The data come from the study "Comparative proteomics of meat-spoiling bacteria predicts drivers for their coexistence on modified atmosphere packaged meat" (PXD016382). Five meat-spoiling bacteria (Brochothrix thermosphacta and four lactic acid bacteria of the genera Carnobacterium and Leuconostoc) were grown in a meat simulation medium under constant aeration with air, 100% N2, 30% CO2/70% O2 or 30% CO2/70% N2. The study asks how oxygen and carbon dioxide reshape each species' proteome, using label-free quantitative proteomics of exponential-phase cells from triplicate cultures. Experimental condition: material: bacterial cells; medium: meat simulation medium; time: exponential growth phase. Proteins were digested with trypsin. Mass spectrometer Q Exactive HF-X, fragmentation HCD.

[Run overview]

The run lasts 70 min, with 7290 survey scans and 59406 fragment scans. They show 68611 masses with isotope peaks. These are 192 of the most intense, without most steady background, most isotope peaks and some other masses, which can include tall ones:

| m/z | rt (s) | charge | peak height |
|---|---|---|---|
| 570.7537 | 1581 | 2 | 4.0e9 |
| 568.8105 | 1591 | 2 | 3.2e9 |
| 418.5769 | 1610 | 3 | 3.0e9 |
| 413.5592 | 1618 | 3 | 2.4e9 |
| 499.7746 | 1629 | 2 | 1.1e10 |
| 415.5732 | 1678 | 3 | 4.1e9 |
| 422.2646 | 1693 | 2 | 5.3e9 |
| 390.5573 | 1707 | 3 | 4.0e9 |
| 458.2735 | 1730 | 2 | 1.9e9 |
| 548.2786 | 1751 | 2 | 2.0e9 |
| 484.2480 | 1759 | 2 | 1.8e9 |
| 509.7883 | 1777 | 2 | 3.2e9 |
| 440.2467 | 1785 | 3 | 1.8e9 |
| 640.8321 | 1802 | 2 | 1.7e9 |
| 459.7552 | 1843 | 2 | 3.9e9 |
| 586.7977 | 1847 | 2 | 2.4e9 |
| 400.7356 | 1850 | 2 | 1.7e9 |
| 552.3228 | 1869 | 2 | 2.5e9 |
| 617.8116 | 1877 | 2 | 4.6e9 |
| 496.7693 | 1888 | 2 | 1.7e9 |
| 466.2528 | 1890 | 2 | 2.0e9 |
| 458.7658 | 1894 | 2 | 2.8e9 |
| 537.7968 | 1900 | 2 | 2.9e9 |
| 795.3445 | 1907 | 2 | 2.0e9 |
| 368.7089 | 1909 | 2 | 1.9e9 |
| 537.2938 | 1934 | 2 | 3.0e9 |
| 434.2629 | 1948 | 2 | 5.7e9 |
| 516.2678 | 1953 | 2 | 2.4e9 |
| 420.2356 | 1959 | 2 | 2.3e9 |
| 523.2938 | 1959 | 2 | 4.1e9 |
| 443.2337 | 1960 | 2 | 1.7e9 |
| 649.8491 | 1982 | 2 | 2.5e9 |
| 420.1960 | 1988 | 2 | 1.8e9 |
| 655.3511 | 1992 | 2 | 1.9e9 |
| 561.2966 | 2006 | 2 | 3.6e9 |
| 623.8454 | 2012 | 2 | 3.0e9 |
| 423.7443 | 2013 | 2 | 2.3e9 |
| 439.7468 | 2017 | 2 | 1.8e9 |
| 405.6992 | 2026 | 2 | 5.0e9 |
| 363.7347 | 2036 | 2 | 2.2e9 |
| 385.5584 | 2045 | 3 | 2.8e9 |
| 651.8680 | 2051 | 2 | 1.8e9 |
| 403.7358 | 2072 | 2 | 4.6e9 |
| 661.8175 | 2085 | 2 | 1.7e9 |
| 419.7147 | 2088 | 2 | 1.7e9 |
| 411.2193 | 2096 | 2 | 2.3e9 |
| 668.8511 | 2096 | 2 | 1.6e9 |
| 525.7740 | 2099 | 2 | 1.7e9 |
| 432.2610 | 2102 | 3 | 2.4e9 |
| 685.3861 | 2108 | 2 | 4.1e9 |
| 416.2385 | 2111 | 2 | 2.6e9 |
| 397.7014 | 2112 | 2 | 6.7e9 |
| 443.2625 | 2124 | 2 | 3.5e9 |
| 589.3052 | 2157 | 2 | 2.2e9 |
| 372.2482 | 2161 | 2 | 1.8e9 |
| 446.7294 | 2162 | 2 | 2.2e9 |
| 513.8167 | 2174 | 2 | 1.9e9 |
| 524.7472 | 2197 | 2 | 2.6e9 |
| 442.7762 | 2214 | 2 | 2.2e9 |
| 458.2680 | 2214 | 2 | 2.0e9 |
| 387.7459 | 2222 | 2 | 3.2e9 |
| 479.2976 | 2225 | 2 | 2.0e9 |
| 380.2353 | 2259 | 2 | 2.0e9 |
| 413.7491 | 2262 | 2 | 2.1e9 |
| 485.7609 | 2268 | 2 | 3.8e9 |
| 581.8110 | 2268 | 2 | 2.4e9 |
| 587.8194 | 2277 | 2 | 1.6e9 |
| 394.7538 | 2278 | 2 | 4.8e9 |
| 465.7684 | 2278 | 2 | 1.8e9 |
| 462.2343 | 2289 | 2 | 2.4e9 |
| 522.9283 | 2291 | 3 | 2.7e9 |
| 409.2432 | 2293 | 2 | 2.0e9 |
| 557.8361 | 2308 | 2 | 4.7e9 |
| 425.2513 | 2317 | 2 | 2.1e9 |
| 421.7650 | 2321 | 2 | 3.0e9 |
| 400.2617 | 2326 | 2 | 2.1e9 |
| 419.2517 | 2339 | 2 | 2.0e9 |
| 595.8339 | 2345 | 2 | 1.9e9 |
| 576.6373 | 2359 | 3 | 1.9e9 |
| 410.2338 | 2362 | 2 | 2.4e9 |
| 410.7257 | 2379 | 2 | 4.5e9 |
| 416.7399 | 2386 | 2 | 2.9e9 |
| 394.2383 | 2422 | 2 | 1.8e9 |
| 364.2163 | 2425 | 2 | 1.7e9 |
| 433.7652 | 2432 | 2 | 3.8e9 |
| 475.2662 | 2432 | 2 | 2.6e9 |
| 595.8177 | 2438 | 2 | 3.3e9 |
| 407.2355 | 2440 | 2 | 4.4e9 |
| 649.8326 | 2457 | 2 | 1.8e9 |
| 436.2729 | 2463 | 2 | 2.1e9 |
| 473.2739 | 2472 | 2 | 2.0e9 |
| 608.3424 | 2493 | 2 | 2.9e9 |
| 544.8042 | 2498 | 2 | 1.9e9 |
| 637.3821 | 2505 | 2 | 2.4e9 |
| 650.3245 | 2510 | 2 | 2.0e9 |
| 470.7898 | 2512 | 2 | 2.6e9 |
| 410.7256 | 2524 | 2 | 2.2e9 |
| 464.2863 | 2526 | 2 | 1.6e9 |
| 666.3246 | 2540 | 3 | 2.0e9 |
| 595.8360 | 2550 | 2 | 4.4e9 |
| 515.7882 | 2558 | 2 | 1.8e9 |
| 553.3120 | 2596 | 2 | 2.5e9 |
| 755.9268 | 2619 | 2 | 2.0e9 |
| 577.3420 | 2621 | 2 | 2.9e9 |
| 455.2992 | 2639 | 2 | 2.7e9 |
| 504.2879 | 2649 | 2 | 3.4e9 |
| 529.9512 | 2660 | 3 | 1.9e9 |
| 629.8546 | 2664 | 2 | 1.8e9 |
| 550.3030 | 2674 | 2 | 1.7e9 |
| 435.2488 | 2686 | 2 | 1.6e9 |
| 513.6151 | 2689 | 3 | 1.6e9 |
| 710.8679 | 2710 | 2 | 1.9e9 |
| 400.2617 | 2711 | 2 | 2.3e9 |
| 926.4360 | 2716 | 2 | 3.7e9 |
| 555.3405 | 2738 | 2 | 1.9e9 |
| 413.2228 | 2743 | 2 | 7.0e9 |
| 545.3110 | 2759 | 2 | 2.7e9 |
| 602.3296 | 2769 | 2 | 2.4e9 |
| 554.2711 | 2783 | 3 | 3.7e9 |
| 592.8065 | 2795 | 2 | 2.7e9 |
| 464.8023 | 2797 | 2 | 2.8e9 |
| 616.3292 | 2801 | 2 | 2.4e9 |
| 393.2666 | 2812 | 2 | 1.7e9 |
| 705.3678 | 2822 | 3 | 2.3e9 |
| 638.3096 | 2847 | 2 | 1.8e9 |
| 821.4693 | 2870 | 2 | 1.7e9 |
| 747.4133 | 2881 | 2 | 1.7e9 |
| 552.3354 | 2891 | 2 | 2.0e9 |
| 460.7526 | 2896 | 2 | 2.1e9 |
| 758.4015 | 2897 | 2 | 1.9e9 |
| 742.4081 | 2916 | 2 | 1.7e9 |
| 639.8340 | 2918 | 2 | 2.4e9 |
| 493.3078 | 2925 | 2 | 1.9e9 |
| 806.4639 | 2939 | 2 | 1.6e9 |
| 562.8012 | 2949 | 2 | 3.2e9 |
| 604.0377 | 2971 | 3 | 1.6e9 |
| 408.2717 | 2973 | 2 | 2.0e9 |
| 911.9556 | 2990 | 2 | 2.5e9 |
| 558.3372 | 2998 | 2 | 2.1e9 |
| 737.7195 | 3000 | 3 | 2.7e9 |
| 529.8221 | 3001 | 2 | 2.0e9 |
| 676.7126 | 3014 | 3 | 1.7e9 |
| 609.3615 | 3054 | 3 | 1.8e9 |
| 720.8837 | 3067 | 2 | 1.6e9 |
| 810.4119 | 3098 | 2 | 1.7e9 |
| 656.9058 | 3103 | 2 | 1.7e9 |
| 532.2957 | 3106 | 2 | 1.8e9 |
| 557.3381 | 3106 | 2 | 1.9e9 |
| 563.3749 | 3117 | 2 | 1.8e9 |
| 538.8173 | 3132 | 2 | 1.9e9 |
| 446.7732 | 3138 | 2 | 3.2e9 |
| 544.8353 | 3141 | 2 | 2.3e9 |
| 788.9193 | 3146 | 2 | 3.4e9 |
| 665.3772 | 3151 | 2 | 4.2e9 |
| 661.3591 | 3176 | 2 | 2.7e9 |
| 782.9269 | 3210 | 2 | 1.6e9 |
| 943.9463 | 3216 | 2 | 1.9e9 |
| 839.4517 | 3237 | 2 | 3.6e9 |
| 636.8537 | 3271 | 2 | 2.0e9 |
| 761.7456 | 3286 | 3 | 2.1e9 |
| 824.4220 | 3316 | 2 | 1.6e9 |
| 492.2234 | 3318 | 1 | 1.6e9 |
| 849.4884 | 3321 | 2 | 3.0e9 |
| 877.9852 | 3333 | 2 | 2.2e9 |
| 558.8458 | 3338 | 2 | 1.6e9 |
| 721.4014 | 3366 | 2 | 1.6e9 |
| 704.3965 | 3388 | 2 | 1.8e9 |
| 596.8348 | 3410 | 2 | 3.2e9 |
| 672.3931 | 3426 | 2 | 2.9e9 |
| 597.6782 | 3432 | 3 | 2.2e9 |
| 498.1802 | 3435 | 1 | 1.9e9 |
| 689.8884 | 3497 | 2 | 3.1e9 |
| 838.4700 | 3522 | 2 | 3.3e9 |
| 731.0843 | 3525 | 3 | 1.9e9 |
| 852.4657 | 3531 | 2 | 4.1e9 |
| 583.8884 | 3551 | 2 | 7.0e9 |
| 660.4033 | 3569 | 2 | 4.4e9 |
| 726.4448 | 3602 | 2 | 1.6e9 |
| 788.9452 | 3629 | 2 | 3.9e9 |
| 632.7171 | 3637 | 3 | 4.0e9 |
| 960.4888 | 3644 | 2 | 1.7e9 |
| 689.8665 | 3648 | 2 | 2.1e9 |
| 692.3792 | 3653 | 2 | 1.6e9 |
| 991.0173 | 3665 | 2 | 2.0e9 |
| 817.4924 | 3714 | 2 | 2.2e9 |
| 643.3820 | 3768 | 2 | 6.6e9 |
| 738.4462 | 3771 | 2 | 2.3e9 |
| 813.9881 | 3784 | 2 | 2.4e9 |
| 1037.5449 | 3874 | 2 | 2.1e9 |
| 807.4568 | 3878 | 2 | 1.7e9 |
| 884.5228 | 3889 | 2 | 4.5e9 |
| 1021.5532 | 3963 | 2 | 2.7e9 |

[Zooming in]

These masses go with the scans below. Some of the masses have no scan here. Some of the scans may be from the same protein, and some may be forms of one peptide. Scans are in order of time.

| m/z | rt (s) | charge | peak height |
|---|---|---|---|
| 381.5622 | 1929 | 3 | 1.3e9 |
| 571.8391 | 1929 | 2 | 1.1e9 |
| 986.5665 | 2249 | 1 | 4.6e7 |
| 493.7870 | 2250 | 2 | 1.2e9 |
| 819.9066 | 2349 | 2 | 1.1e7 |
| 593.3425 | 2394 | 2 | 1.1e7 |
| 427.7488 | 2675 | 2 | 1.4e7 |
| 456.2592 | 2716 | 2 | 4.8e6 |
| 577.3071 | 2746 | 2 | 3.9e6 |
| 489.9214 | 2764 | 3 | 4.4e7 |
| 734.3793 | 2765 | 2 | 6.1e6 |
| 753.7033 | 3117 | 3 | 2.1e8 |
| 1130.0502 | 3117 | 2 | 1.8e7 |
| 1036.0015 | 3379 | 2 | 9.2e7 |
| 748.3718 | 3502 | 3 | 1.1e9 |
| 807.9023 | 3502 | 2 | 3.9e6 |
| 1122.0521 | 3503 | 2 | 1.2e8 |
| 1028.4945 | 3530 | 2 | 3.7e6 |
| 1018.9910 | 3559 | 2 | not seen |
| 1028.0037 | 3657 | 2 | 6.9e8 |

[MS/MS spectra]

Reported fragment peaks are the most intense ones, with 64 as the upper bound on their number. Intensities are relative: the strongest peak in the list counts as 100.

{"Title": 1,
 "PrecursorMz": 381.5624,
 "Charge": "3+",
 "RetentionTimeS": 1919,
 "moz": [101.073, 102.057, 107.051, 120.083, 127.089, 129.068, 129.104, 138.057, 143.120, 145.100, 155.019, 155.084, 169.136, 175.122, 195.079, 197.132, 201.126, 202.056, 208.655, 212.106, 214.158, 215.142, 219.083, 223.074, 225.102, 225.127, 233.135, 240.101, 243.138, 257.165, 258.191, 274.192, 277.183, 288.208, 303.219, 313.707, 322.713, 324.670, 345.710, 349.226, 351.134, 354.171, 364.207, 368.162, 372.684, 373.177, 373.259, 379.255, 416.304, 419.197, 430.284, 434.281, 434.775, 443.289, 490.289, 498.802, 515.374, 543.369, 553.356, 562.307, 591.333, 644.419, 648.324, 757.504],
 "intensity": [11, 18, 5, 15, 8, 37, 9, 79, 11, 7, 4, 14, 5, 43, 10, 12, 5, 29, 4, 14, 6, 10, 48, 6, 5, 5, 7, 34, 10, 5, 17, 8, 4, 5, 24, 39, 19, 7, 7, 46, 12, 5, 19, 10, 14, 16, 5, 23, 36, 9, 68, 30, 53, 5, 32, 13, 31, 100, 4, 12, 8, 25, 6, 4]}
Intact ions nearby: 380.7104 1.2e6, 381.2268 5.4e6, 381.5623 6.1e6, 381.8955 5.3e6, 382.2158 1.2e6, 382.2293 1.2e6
Best candidate: EQQLEVIKR
Est. probability: 0.99
Source protein: Formate acetyltransferase (CNY62_04630, A0A291KJ35)
Annotation: Q immonium 101.073, a1 102.057, y1 175.122, y3++ 208.655, b2-H2O 240.101, y4++ 258.191, y2 303.219, y5-H2O++ 313.707, y5++ 322.713, b3-H2O 368.162, y6++ 379.255, y3 416.304, y7-H2O++ 434.281, y7-NH3++ 434.775, y7++ 443.289, y8-NH3++ 498.802, y4 515.374, y5 644.419, y6 757.504

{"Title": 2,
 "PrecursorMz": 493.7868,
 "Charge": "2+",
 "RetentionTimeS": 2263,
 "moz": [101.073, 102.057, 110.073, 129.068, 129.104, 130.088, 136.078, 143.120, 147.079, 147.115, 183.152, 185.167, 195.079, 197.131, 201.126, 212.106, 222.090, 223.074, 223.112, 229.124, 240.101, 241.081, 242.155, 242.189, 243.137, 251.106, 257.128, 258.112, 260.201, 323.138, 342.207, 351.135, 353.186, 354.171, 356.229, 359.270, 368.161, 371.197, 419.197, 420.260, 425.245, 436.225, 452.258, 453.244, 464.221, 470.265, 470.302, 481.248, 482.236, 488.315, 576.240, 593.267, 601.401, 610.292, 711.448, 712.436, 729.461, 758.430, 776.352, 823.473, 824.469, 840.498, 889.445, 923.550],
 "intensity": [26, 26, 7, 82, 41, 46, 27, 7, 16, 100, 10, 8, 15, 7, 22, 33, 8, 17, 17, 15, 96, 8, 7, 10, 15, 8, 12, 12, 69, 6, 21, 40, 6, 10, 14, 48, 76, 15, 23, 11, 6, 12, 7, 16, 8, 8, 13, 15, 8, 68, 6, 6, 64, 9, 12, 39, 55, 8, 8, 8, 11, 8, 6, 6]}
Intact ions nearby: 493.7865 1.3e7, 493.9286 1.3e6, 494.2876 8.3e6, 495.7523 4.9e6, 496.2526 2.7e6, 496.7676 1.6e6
Relative to scan 1, this peptide measures about 156.11 Da lighter. Shifted by that mass: that scan's y2 to 147.115 (y1 here), y3 to 260.201 (y2 here), y4 to 359.270 (y3 here), y5 to 488.315 (y4 here), y6 to 601.401 (y5 here).
Best candidate: EQQLEVIK
Est. probability: 0.98
Source protein: Formate acetyltransferase (CNY62_04630, A0A291KJ35)
Annotation: Q immonium 101.073, a1 102.057, y1-H2O 129.104, y1-NH3 130.088, y1 147.115, int. EV-CO 201.126, int. EV 229.124, b2-H2O 240.101, int. QL 242.155, y2-H2O 242.189, int. LE 243.137, int. QQ 257.128, b2 258.112, y2 260.201, int. LEV 342.207, int. QLE-H2O 353.186, y6-H2O++ 356.229, y3 359.270, b3-H2O 368.161, int. QLE 371.197, y7-H2O++ 420.260, int. QLEV 470.265, y4-H2O 470.302, b4-H2O 481.248, b4-NH3 482.236, y4 488.315, y5 601.401, b5-H2O 610.292, y6-H2O 711.448, y6-NH3 712.436, y6 729.461, y7-NH3 840.498

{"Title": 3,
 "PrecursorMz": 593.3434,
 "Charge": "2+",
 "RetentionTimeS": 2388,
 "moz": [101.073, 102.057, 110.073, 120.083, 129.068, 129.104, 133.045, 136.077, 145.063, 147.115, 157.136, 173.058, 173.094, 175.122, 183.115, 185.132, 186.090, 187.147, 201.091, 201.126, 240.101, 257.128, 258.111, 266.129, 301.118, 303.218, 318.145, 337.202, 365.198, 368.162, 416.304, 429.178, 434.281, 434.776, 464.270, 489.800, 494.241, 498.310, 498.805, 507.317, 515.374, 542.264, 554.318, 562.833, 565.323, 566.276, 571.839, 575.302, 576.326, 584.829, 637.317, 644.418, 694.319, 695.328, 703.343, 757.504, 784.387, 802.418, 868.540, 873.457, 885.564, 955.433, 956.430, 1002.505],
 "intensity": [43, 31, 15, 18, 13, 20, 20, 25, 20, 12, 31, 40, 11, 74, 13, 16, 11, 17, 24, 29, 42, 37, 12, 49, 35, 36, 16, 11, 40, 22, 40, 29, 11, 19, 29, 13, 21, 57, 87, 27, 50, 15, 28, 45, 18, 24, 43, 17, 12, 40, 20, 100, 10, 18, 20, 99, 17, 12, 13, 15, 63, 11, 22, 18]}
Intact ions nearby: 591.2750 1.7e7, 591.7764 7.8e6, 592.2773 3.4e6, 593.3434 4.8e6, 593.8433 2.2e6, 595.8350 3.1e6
Relative to scan 1, the neutral mass is about 43.01 Da heavier. The peaks in common include that scan's y1, y2, y3, y4, y5 and y6.
Best candidate: (carb)-EQQLEVIKR
Est. probability: 0.90
Source protein: Formate acetyltransferase (CNY62_04630, A0A291KJ35)
Annotation: Q immonium 101.073, E immonium 102.057, a1 145.063, b1 173.058, y1 175.122, int. QQ 257.128, b2 301.118, y2 303.218, y3 416.304, b3 429.178, y7-H2O++ 434.281, y7-NH3++ 434.776, y8-H2O++ 498.310, y8-NH3++ 498.805, y8++ 507.317, y4 515.374, b4 542.264, precursor-NH3++ 584.829, y5 644.418, y6 757.504, y7-NH3 868.540, y7 885.564

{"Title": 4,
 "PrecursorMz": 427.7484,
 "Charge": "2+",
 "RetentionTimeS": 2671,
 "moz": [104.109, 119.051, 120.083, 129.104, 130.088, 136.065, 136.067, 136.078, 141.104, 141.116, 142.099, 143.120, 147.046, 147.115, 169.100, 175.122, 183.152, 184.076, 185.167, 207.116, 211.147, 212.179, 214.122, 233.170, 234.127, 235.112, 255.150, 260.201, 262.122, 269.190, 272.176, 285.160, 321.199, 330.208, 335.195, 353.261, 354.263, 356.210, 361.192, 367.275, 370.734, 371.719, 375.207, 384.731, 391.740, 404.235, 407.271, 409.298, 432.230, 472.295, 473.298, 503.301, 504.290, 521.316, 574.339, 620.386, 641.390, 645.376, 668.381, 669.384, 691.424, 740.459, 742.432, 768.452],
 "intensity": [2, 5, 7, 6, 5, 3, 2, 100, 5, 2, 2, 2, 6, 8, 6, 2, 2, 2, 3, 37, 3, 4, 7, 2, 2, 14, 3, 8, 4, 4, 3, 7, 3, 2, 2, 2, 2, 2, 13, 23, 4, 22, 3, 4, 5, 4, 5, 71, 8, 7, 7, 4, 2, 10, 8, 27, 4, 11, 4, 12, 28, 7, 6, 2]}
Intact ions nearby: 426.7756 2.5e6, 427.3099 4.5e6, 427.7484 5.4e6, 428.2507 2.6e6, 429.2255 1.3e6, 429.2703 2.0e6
Best candidate: YAVNFIK
Est. probability: 0.99
Source protein: Formate acetyltransferase (CNY62_04630, A0A291KJ35)
Annotation: F immonium 120.083, y1-H2O 129.104, y1-NH3 130.088, Y immonium 136.078, y1 147.115, a2 207.116, int. VN 214.122, int. NF-CO 234.127, b2 235.112, y2 260.201, int. NF 262.122, int. AVN 285.160, int. VNF 361.192, int. NFI 375.207, y3 407.271, int. AVNF 432.230, y4-H2O 503.301, y4-NH3 504.290, y4 521.316, y5 620.386, y6 691.424

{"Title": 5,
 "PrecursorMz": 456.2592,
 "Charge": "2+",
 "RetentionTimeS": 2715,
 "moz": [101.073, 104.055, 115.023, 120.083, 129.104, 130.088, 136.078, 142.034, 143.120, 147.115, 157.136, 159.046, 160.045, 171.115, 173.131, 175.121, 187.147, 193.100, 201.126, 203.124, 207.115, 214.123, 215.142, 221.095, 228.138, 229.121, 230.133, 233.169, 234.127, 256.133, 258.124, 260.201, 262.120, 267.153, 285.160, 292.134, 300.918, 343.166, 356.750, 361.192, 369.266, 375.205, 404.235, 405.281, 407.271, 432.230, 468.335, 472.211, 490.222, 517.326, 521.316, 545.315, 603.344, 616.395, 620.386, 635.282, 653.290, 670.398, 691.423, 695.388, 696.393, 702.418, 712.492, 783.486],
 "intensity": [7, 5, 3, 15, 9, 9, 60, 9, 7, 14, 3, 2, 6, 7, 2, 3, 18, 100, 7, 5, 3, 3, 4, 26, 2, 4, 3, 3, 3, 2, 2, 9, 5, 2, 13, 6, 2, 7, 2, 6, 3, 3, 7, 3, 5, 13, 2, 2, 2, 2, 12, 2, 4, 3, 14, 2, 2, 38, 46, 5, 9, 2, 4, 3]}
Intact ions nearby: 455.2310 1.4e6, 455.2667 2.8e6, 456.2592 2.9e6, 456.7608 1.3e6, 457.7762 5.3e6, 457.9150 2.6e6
Relative to scan 4, the neutral mass is about 57.02 Da heavier. Recurring here: scan 4's y1, y2, y3, y4, y5 and y6. Shifted by that mass: scan 4's b2 to 292.134 (b3 here).
Best candidate: GYAVNFIK
Est. probability: 0.99
Source protein: Formate acetyltransferase (CNY62_04630, A0A291KJ35)
Annotation: F immonium 120.083, y1-H2O 129.104, y1-NH3 130.088, Y immonium 136.078, int. AV-CO 143.120, y1 147.115, int. AV 171.115, a2 193.100, int. VN 214.123, b2 221.095, int. NF-CO 234.127, y2 260.201, int. NF 262.120, int. AVN 285.160, b3 292.134, int. VNF 361.192, y3 407.271, int. AVNF 432.230, y4 521.316, y5 620.386, y6 691.423

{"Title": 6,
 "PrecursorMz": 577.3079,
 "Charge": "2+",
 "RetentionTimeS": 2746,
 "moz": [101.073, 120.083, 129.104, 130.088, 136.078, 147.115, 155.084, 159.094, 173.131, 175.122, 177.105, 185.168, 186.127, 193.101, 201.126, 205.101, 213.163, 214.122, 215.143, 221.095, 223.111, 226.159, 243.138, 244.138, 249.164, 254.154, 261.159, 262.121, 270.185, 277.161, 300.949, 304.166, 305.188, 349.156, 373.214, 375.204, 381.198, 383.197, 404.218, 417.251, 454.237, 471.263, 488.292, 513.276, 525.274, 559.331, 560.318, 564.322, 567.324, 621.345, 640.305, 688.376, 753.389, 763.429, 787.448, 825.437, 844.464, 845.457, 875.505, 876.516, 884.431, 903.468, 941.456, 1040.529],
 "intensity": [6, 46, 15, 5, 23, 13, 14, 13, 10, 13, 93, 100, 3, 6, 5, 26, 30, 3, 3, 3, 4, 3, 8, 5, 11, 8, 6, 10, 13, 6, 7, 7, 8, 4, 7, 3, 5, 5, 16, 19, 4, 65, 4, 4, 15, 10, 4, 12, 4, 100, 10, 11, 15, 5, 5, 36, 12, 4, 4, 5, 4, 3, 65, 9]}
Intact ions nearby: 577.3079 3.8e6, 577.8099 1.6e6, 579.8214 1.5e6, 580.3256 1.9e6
Best candidate: LVGMLDGYSAK
Est. probability: 0.99
Source protein: Formate acetyltransferase (CNY62_04630, A0A291KJ35)
Annotation: y1-H2O 129.104, y1-NH3 130.088, Y immonium 136.078, y1 147.115, a2 185.168, y2-NH3 201.126, b2 213.163, b3 270.185, y3 305.188, y5 525.274, y6 640.305, y7 753.389, y8 884.431, y9 941.456, y10 1040.529

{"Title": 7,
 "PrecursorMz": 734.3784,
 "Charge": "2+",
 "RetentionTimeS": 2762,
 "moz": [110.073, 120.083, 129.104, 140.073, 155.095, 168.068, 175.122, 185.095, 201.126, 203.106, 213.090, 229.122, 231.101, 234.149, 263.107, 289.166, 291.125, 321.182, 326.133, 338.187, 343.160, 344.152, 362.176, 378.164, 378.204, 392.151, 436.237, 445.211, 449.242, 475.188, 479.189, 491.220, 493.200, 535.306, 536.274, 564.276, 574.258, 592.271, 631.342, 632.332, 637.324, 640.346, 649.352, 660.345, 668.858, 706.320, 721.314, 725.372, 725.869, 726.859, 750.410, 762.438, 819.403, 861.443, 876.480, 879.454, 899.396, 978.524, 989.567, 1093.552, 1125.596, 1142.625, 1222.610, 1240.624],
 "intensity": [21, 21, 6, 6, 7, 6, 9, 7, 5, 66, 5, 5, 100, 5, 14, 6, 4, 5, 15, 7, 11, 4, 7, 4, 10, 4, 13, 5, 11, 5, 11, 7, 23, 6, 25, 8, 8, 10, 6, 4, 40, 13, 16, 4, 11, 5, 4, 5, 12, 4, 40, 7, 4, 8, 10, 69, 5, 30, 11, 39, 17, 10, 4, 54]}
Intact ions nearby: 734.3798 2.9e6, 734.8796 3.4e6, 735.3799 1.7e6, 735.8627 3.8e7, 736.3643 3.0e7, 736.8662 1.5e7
Best candidate: MGHH(ox)LNINVFNR
Est. probability: 0.99
Source protein: Formate acetyltransferase (CNY62_04630, A0A291KJ35)
Annotation: H immonium 110.073, F immonium 120.083, y1 175.122, y2 289.166, b3 326.133, y3 436.237, b4 479.189, y4 535.306, a5 564.276, b5 592.271, y10++ 640.346, y5 649.352, y11-NH3++ 660.345, y11++ 668.858, b6 706.320, precursor-H2O++ 725.372, precursor-NH3++ 725.869, y6 762.438, b7 819.403, y7 876.480, y8 989.567, y9-NH3 1125.596, y9 1142.625

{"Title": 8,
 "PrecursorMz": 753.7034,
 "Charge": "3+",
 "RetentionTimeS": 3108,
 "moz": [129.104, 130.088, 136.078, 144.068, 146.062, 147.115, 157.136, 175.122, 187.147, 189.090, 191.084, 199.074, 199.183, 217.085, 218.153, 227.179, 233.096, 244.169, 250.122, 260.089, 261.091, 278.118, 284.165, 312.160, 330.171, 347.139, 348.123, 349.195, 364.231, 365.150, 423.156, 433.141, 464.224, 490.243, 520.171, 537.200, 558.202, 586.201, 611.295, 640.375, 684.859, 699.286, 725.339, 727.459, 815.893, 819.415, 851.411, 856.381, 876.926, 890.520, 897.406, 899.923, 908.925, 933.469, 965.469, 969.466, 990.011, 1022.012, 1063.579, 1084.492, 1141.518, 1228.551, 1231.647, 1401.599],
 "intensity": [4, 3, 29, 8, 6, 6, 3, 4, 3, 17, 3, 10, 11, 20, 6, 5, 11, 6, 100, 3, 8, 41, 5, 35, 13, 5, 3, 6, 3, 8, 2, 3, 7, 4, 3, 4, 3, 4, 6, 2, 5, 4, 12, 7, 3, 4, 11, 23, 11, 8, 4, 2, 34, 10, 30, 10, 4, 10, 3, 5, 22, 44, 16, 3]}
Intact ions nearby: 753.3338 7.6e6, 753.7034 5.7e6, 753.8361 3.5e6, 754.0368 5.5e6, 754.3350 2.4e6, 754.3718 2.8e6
Best candidate: DTLLDAM(ox)DHPEDYPQLTIR
Est. probability: 0.99
Source protein: Formate acetyltransferase (CNY62_04630, A0A291KJ35)
Annotation: Y immonium 136.078, y1 175.122, a2 189.090, b2-H2O 199.074, b2 217.085, b3-H2O 312.160, b3 330.171, y6++ 364.231, y11++ 684.859, y6 727.459, y13++ 815.893, y14-CH4SO++ 819.415, y14++ 851.411, y15-CH4SO++ 876.926, y7 890.520, y15-H2O++ 899.923, y15++ 908.925, y16-CH4SO++ 933.469, y16++ 965.469, y17-CH4SO++ 990.011, y17++ 1022.012, y10 1231.647
Probable co-eluting peptide: NYSGDIMNFDMAK/2 at m/z 753.33, with y1 147.115, y2 218.153, b2 278.118, y3 349.195, b3 365.150, y4 464.224, b5 537.200, y5 611.295, y6 725.339, y7 856.381, y8 969.466, y9 1084.492, y10 1141.518, y11 1228.551

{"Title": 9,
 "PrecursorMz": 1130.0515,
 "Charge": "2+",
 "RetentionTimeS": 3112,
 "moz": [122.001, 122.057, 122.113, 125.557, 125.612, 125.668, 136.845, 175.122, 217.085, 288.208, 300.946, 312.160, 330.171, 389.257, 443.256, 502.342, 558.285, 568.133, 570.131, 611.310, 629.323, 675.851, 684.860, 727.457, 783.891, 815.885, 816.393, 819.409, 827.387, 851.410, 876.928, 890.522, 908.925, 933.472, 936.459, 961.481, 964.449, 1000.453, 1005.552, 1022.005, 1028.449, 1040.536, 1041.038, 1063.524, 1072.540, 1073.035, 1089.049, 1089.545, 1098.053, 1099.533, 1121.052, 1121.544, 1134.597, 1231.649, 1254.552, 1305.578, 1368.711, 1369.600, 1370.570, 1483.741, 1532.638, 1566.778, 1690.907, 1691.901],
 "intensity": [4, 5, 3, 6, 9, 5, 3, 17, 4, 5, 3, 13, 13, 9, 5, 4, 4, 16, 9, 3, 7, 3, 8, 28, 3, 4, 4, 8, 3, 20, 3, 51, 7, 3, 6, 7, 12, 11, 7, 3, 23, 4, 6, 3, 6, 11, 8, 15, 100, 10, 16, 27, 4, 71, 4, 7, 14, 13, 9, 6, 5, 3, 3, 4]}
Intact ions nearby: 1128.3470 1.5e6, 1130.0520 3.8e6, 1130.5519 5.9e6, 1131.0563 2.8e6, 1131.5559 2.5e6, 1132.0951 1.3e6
The same neutral mass as scan 8, at another charge and at about the same time. Recurring here: that scan's y6, y7, y10, y11++, y13++, y14++, y15++ and y17++.
Best candidate: DTLLDAM(ox)DHPEDYPQLTIR
Est. probability: 0.99
Source protein: Formate acetyltransferase (CNY62_04630, A0A291KJ35)
Annotation: y1 175.122, b2 217.085, y2 288.208, b3-H2O 312.160, b3 330.171, y3 389.257, b4 443.256, y4 502.342, b5 558.285, b6-H2O 611.310, b6 629.323, y11-H2O++ 675.851, y11++ 684.860, y6 727.457, y13-CH4SO++ 783.891, y13++ 815.885, y13++ M+1 816.393, y14-CH4SO++ 819.409, b8-CH4SO 827.387, y14++ 851.410, y15-CH4SO++ 876.928, y7 890.522, y15++ 908.925, b9-CH4SO 964.449, a9 1000.453, y8 1005.552, y17++ 1022.005, b9 1028.449, y18-CH4SO++ 1040.536, y18-CH4SO++ M+1 1041.038, y18-H2O++ 1063.524, y18++ 1072.540, y18++ M+1 1073.035, precursor-CH4SO++ 1098.053, precursor-H2O++ 1121.052, precursor-NH3++ 1121.544, y9 1134.597, y10 1231.649, b11 1254.552, b12-CH4SO 1305.578, y11 1368.711, y12 1483.741, b13 1532.638, y13-CH4SO 1566.778

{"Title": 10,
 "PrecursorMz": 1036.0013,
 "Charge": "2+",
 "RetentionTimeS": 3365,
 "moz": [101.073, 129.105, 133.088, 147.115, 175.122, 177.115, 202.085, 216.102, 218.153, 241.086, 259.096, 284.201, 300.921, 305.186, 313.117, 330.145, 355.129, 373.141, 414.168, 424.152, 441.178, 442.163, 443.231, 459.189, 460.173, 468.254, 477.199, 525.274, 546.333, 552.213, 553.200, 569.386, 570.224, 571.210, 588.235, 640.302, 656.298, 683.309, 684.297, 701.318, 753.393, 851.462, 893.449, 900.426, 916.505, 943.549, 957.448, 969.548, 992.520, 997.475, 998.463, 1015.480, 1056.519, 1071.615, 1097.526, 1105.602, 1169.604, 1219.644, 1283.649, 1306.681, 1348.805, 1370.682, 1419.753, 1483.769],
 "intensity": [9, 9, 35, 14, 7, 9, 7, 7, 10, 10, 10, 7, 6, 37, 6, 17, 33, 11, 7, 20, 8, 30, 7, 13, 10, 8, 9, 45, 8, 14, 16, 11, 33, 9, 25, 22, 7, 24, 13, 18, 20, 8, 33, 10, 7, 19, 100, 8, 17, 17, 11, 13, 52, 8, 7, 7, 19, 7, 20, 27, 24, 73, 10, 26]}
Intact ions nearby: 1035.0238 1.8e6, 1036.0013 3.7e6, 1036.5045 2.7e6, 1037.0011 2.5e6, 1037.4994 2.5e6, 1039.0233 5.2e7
Compared with scan 6, this peptide measures about 917.39 Da heavier. The peaks in common include scan 6's y1, y3, y5, y6 and y7.
Best candidate: EENSQISNLVGM(ox)LDGYSAK
Est. probability: 0.99
Source protein: Formate acetyltransferase (CNY62_04630, A0A291KJ35)
Annotation: Q immonium 101.073, y1-H2O 129.105, y1 147.115, int. NS 202.085, int. SQ 216.102, y2 218.153, b2-H2O 241.086, b2 259.096, y3 305.186, int. NSQ 330.145, b3-H2O 355.129, b3 373.141, b4-H2O 442.163, int. NSQI 443.231, int. ENSQ 459.189, b4 460.173, y4 468.254, y5 525.274, b5-H2O 570.224, b5-NH3 571.210, b5 588.235, y6 640.302, b6-H2O 683.309, b6-NH3 684.297, b6 701.318, y7 753.393, y9-CH4SO 893.449, y8 900.426, y9 957.448, y10-CH4SO 992.520, b9-H2O 997.475, b9-NH3 998.463, b9 1015.480, y10 1056.519, b10-NH3 1097.526, y11-CH4SO 1105.602, y11 1169.604, y12-CH4SO 1219.644, y12 1283.649, y13-CH4SO 1306.681, y13 1370.682, y14 1483.769

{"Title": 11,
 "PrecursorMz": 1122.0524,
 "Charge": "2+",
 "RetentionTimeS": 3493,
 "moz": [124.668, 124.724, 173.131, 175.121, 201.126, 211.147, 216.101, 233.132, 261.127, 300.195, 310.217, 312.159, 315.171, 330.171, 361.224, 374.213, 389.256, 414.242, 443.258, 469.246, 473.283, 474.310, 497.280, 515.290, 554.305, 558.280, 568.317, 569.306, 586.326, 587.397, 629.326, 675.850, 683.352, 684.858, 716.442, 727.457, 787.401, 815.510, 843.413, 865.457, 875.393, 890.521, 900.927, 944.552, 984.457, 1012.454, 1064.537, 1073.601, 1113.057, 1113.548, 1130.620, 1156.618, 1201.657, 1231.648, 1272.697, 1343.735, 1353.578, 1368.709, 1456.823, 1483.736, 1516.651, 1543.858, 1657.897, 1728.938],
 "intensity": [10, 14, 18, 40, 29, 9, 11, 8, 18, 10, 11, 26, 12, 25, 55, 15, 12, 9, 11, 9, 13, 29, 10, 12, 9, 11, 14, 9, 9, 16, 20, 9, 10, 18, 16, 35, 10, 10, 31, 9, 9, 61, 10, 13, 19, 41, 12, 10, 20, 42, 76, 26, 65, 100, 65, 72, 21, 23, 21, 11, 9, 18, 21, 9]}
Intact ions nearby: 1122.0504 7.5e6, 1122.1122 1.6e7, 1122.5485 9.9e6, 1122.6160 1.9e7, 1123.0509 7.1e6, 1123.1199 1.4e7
Compared with scan 8, this peptide measures about 16.00 Da lighter. The peaks in common include scan 8's b3, y1, y6, y7, y10 and y11++. Moved by the same mass, divided by the ion's charge: scan 8's y14++ to 843.413, y15++ to 900.927.
Best candidate: DTLLDAMDHPEDYPQLTIR
Est. probability: 0.99
Source protein: Formate acetyltransferase (CNY62_04630, A0A291KJ35)
Annotation: y1 175.121, b3-H2O 312.159, b3 330.171, y3 389.256, b4 443.258, b5 558.280, b6 629.326, y11-H2O++ 675.850, y11++ 684.858, y6 727.457, y14++ 843.413, b8 875.393, y7 890.521, y15++ 900.927, a9 984.457, b9 1012.454, y18++ 1064.537, precursor-NH3++ 1113.548, y10 1231.648, b12 1353.578, y11 1368.709, y12 1483.736, b13 1516.651
Probable co-eluting peptide: TVVNTANSLAAAGEEVEIISVR/2 at m/z 1122.11, with b2 201.126, b3 300.195, y3 361.224, b4 414.242, y4 474.310, b5 515.290, b6 586.326, y5 587.397, y6 716.442, b8 787.401, y7 815.510, y8 944.552, y9 1073.601, y10 1130.620, y11 1201.657, y12 1272.697, y13 1343.735, y14 1456.823, y15 1543.858, y16 1657.897, y17 1728.938

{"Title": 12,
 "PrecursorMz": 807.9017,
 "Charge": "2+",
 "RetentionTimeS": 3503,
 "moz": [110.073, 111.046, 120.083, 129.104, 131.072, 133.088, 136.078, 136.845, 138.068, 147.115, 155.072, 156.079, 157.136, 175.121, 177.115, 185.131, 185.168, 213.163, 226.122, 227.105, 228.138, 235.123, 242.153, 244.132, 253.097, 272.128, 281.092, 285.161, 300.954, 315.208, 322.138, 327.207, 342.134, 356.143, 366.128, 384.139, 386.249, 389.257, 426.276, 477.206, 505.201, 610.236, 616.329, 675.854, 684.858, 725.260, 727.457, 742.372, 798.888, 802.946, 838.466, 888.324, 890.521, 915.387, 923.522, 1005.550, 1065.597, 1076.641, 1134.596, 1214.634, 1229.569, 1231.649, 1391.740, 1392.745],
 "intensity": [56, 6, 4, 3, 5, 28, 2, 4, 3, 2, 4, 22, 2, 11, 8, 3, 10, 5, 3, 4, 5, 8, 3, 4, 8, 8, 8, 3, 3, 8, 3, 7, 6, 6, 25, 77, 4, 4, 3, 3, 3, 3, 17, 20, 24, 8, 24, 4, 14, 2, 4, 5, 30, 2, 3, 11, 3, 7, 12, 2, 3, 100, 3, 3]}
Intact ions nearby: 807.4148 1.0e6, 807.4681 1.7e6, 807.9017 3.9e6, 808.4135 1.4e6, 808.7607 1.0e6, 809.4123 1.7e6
Against scan 11, this peptide measures about 628.30 Da lighter. The two peak together, so the shorter may have broken off the longer in the ion source. Recurring here: scan 11's y1, y3, y6, y7, y10 and y11++. Shifted by that mass: scan 11's b12 to 725.260 (b6 here).
Best candidate: MDHPEDYPQLTIR
Est. probability: 0.90
Source protein: Formate acetyltransferase (CNY62_04630, A0A291KJ35)
Annotation: H immonium 110.073, Y immonium 136.078, y1 175.121, int. PQ 226.122, int. PE 227.105, int. HP 235.123, int. QL 242.153, int. DH 253.097, int. PED 342.134, a3 356.143, b3-H2O 366.128, b3 384.139, y3 389.257, int. PEDY 505.201, b5 610.236, y10++ 616.329, y11-H2O++ 675.854, y11++ 684.858, b6 725.260, y6 727.457, y12++ 742.372, precursor-H2O++ 798.888, b7 888.324, y7 890.521, y8 1005.550, y9 1134.596, y10 1231.649

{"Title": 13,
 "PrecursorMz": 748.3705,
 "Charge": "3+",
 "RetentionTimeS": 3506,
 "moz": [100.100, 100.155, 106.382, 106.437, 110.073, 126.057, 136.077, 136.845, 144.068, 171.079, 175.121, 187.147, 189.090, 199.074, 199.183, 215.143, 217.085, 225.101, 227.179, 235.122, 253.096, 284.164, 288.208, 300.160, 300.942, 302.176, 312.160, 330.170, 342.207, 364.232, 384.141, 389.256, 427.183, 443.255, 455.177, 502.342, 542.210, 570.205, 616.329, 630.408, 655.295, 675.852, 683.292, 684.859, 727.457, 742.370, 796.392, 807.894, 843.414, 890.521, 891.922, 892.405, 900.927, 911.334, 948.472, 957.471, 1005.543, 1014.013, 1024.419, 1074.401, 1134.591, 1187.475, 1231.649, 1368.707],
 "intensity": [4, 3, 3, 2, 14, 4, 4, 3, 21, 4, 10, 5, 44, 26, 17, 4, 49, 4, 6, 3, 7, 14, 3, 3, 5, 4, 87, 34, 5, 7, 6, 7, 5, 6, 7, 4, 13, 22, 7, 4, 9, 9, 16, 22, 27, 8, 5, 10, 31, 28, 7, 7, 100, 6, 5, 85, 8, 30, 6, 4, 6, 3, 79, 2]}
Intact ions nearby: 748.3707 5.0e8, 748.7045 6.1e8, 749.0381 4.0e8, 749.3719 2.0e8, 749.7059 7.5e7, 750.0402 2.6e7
Same neutral mass as scan 11, at another charge and at about the same time. Recurring here: scan 11's y3, y6, y7, y10, y11, y11++, y14++ and y15++.
Best candidate: DTLLDAMDHPEDYPQLTIR
Est. probability: 0.99
Source protein: Formate acetyltransferase (CNY62_04630, A0A291KJ35)
Annotation: H immonium 110.073, Y immonium 136.077, y1 175.121, int. TL-CO 187.147, a2 189.090, b2-H2O 199.074, int. LL-CO 199.183, int. TL 215.143, b2 217.085, int. DH-CO 225.101, int. LL 227.179, int. HP 235.122, int. DH 253.096, y2 288.208, int. LDA 300.160, a3 302.176, b3-H2O 312.160, b3 330.170, int. LLD 342.207, y6++ 364.232, int. MDH 384.141, y3 389.256, b4 443.255, int. AMDH 455.177, y4 502.342, y10++ 616.329, y5 630.408, y11-H2O++ 675.852, y11++ 684.859, y6 727.457, y12++ 742.370, y13++ 807.894, y14++ 843.414, y7 890.521, y15-H2O++ 891.922, y15-NH3++ 892.405, y15++ 900.927, y16-H2O++ 948.472, y16++ 957.471, y8 1005.543, y17++ 1014.013, y9 1134.591, y10 1231.649, y11 1368.707

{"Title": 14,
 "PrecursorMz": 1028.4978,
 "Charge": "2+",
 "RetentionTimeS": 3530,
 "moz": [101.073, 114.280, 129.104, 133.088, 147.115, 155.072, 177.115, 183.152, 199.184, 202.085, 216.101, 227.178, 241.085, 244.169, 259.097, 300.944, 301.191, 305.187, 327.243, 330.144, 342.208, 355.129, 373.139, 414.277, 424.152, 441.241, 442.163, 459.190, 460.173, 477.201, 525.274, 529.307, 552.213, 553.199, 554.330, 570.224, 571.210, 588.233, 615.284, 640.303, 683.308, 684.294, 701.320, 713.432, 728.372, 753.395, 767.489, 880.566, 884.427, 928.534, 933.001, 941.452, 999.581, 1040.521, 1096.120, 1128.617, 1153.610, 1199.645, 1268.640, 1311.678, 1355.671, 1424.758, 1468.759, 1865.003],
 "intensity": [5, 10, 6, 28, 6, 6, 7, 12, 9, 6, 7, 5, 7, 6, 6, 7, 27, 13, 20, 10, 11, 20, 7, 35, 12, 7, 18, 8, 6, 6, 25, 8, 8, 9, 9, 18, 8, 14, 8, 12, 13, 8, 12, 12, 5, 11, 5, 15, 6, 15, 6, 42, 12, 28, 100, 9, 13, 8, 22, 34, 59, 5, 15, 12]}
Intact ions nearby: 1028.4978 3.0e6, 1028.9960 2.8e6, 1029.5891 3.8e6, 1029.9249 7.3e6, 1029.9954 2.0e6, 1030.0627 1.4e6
Against scan 10, the neutral mass is about 15.01 Da lighter. Shared peaks include scan 10's b4, b5, b6, y1, y3, y5, y6 and y7. Moved by the same mass: that scan's y12 to 1268.640, y13 to 1355.671, y14 to 1468.759.
Best candidate: EENSQISN(deam)LVGMLDGYSAK
Est. probability: 0.99
Source protein: Formate acetyltransferase (CNY62_04630, A0A291KJ35)
Annotation: Q immonium 101.073, y1-H2O 129.104, y1 147.115, int. NS 202.085, int. SQ 216.101, b2-H2O 241.085, b2 259.097, y3 305.187, int. NSQ 330.144, b3-H2O 355.129, b3 373.139, b4-H2O 442.163, int. ENSQ 459.190, b4 460.173, y5 525.274, b5-H2O 570.224, b5-NH3 571.210, b5 588.233, y6 640.303, b6-H2O 683.308, b6-NH3 684.294, b6 701.320, y7 753.395, y8 884.427, y9 941.452, y10 1040.521, y11 1153.610, y12 1268.640, y13 1355.671, y14 1468.759

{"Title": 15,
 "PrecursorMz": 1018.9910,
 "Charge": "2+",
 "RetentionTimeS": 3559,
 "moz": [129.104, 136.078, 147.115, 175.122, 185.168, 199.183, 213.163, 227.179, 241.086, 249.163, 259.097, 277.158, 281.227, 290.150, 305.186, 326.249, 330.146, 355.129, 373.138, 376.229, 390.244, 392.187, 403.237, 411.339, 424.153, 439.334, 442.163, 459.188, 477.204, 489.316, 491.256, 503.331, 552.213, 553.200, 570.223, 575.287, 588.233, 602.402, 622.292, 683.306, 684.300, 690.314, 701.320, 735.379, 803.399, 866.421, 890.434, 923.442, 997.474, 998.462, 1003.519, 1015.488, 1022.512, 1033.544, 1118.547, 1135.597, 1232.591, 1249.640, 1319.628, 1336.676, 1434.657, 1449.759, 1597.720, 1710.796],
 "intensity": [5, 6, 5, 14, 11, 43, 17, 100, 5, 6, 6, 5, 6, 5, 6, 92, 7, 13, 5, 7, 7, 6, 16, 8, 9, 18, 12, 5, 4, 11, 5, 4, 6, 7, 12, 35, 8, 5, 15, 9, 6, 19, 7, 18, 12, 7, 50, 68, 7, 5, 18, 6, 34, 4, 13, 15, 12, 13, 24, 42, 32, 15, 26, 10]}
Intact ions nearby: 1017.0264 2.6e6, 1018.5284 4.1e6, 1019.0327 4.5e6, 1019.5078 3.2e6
Against scan 14, this peptide measures about 19.01 Da lighter. Shared peaks include scan 14's b2, b3, b5, b6, y1 and y3. Shifted by that mass: scan 14's y12 to 1249.640, y13 to 1336.676, y14 to 1449.759.
Best candidate: EENSQISNLVGMLD(-h2o)GYSAK
Est. probability: 0.85
Source protein: Formate acetyltransferase (CNY62_04630, A0A291KJ35)
Annotation: y1-H2O 129.104, Y immonium 136.078, y1 147.115, b2-H2O 241.086, b2 259.097, y3 305.186, int. NSQ 330.146, b3-H2O 355.129, b3 373.138, b4-H2O 442.163, int. ENSQ 459.188, b5-H2O 570.223, b5 588.233, y6 622.292, b6-H2O 683.306, b6-NH3 684.300, b6 701.320, y7 735.379, y8 866.421, y9 923.442, b9-H2O 997.474, b9-NH3 998.462, b9 1015.488, y10 1022.512, y11 1135.597, y12 1249.640, y13 1336.676, y14 1449.759

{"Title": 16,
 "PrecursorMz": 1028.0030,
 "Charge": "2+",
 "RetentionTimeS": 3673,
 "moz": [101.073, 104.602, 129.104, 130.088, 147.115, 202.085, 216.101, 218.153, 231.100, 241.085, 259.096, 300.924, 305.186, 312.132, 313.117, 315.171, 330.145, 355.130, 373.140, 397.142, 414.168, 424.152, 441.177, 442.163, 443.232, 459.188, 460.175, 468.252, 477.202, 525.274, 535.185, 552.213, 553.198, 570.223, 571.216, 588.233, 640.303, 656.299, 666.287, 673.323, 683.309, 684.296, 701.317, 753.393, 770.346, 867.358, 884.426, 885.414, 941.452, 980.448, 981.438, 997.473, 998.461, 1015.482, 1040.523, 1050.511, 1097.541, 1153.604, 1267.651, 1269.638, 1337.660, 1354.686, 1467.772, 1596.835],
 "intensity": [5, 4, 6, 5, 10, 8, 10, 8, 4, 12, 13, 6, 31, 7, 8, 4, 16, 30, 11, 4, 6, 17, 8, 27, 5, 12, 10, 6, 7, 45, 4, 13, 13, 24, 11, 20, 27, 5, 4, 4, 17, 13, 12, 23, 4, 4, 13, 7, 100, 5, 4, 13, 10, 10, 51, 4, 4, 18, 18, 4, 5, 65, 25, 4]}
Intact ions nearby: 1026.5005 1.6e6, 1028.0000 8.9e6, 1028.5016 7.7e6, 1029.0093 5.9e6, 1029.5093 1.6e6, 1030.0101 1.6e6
Compared with scan 14, the neutral mass is about 0.99 Da lighter. Shared peaks include that scan's y3, y5, y6, y7, y8, y9, y10 and y11. Moved by the same mass: that scan's y12 to 1267.651, y13 to 1354.686, y14 to 1467.772.
Best candidate: EENSQISNLVGMLDGYSAK
Est. probability: 0.99
Source protein: Formate acetyltransferase (CNY62_04630, A0A291KJ35)
Annotation: Q immonium 101.073, y1-H2O 129.104, y1-NH3 130.088, y1 147.115, int. NS 202.085, int. SQ 216.101, y2 218.153, a2 231.100, b2-H2O 241.085, b2 259.096, y3 305.186, int. NSQ-H2O 312.132, int. ISN 315.171, int. NSQ 330.145, b3-H2O 355.130, b3 373.140, b4-H2O 442.163, int. NSQI 443.232, int. ENSQ 459.188, b4 460.175, y4 468.252, y5 525.274, b5-H2O 570.223, b5 588.233, y6 640.303, a6 673.323, b6-H2O 683.309, b6-NH3 684.296, b6 701.317, y7 753.393, b7-H2O 770.346, y8 884.426, y9 941.452, b9-H2O 997.473, b9-NH3 998.461, b9 1015.482, y10 1040.523, y11 1153.604, y12 1267.651, y13-NH3 1337.660, y13 1354.686, y14 1467.772

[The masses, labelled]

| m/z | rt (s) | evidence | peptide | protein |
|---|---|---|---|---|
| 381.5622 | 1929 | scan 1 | EQQLEVIKR | Formate acetyltransferase (A0A291KJ35) |
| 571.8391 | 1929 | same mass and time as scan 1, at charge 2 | EQQLEVIKR | Formate acetyltransferase (A0A291KJ35) |
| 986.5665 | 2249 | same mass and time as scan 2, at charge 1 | EQQLEVIK | Formate acetyltransferase (A0A291KJ35) |
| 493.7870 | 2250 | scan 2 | EQQLEVIK | Formate acetyltransferase (A0A291KJ35) |
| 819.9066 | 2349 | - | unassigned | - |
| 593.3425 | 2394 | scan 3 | (carb)-EQQLEVIKR | Formate acetyltransferase (A0A291KJ35) |
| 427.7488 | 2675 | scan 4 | YAVNFIK | Formate acetyltransferase (A0A291KJ35) |
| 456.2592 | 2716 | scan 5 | GYAVNFIK | Formate acetyltransferase (A0A291KJ35) |
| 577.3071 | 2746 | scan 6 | LVGMLDGYSAK | Formate acetyltransferase (A0A291KJ35) |
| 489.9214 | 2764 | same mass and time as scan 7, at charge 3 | MGHH(ox)LNINVFNR | Formate acetyltransferase (A0A291KJ35) |
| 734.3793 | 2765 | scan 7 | MGHH(ox)LNINVFNR | Formate acetyltransferase (A0A291KJ35) |
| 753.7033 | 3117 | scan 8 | DTLLDAM(ox)DHPEDYPQLTIR | Formate acetyltransferase (A0A291KJ35) |
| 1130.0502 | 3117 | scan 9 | DTLLDAM(ox)DHPEDYPQLTIR | Formate acetyltransferase (A0A291KJ35) |
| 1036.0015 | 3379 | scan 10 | EENSQISNLVGM(ox)LDGYSAK | Formate acetyltransferase (A0A291KJ35) |
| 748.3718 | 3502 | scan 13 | DTLLDAMDHPEDYPQLTIR | Formate acetyltransferase (A0A291KJ35) |
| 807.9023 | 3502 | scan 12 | MDHPEDYPQLTIR | Formate acetyltransferase (A0A291KJ35) |
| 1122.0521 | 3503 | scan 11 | DTLLDAMDHPEDYPQLTIR | Formate acetyltransferase (A0A291KJ35) |
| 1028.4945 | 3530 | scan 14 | EENSQISN(deam)LVGMLDGYSAK | Formate acetyltransferase (A0A291KJ35) |
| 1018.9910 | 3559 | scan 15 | EENSQISNLVGMLD(-h2o)GYSAK | Formate acetyltransferase (A0A291KJ35) |
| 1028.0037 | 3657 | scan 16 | EENSQISNLVGMLDGYSAK | Formate acetyltransferase (A0A291KJ35) |

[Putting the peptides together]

- Scans 1, 2, 3, 4, 5, 6, 7, 8, 9, 10, 11, 12, 13, 14, 15 and 16: 9 peptides of Formate acetyltransferase (CNY62_04630, A0A291KJ35). These scans cover residues 673-722, 725-732 and 736-744 of its 750 residues.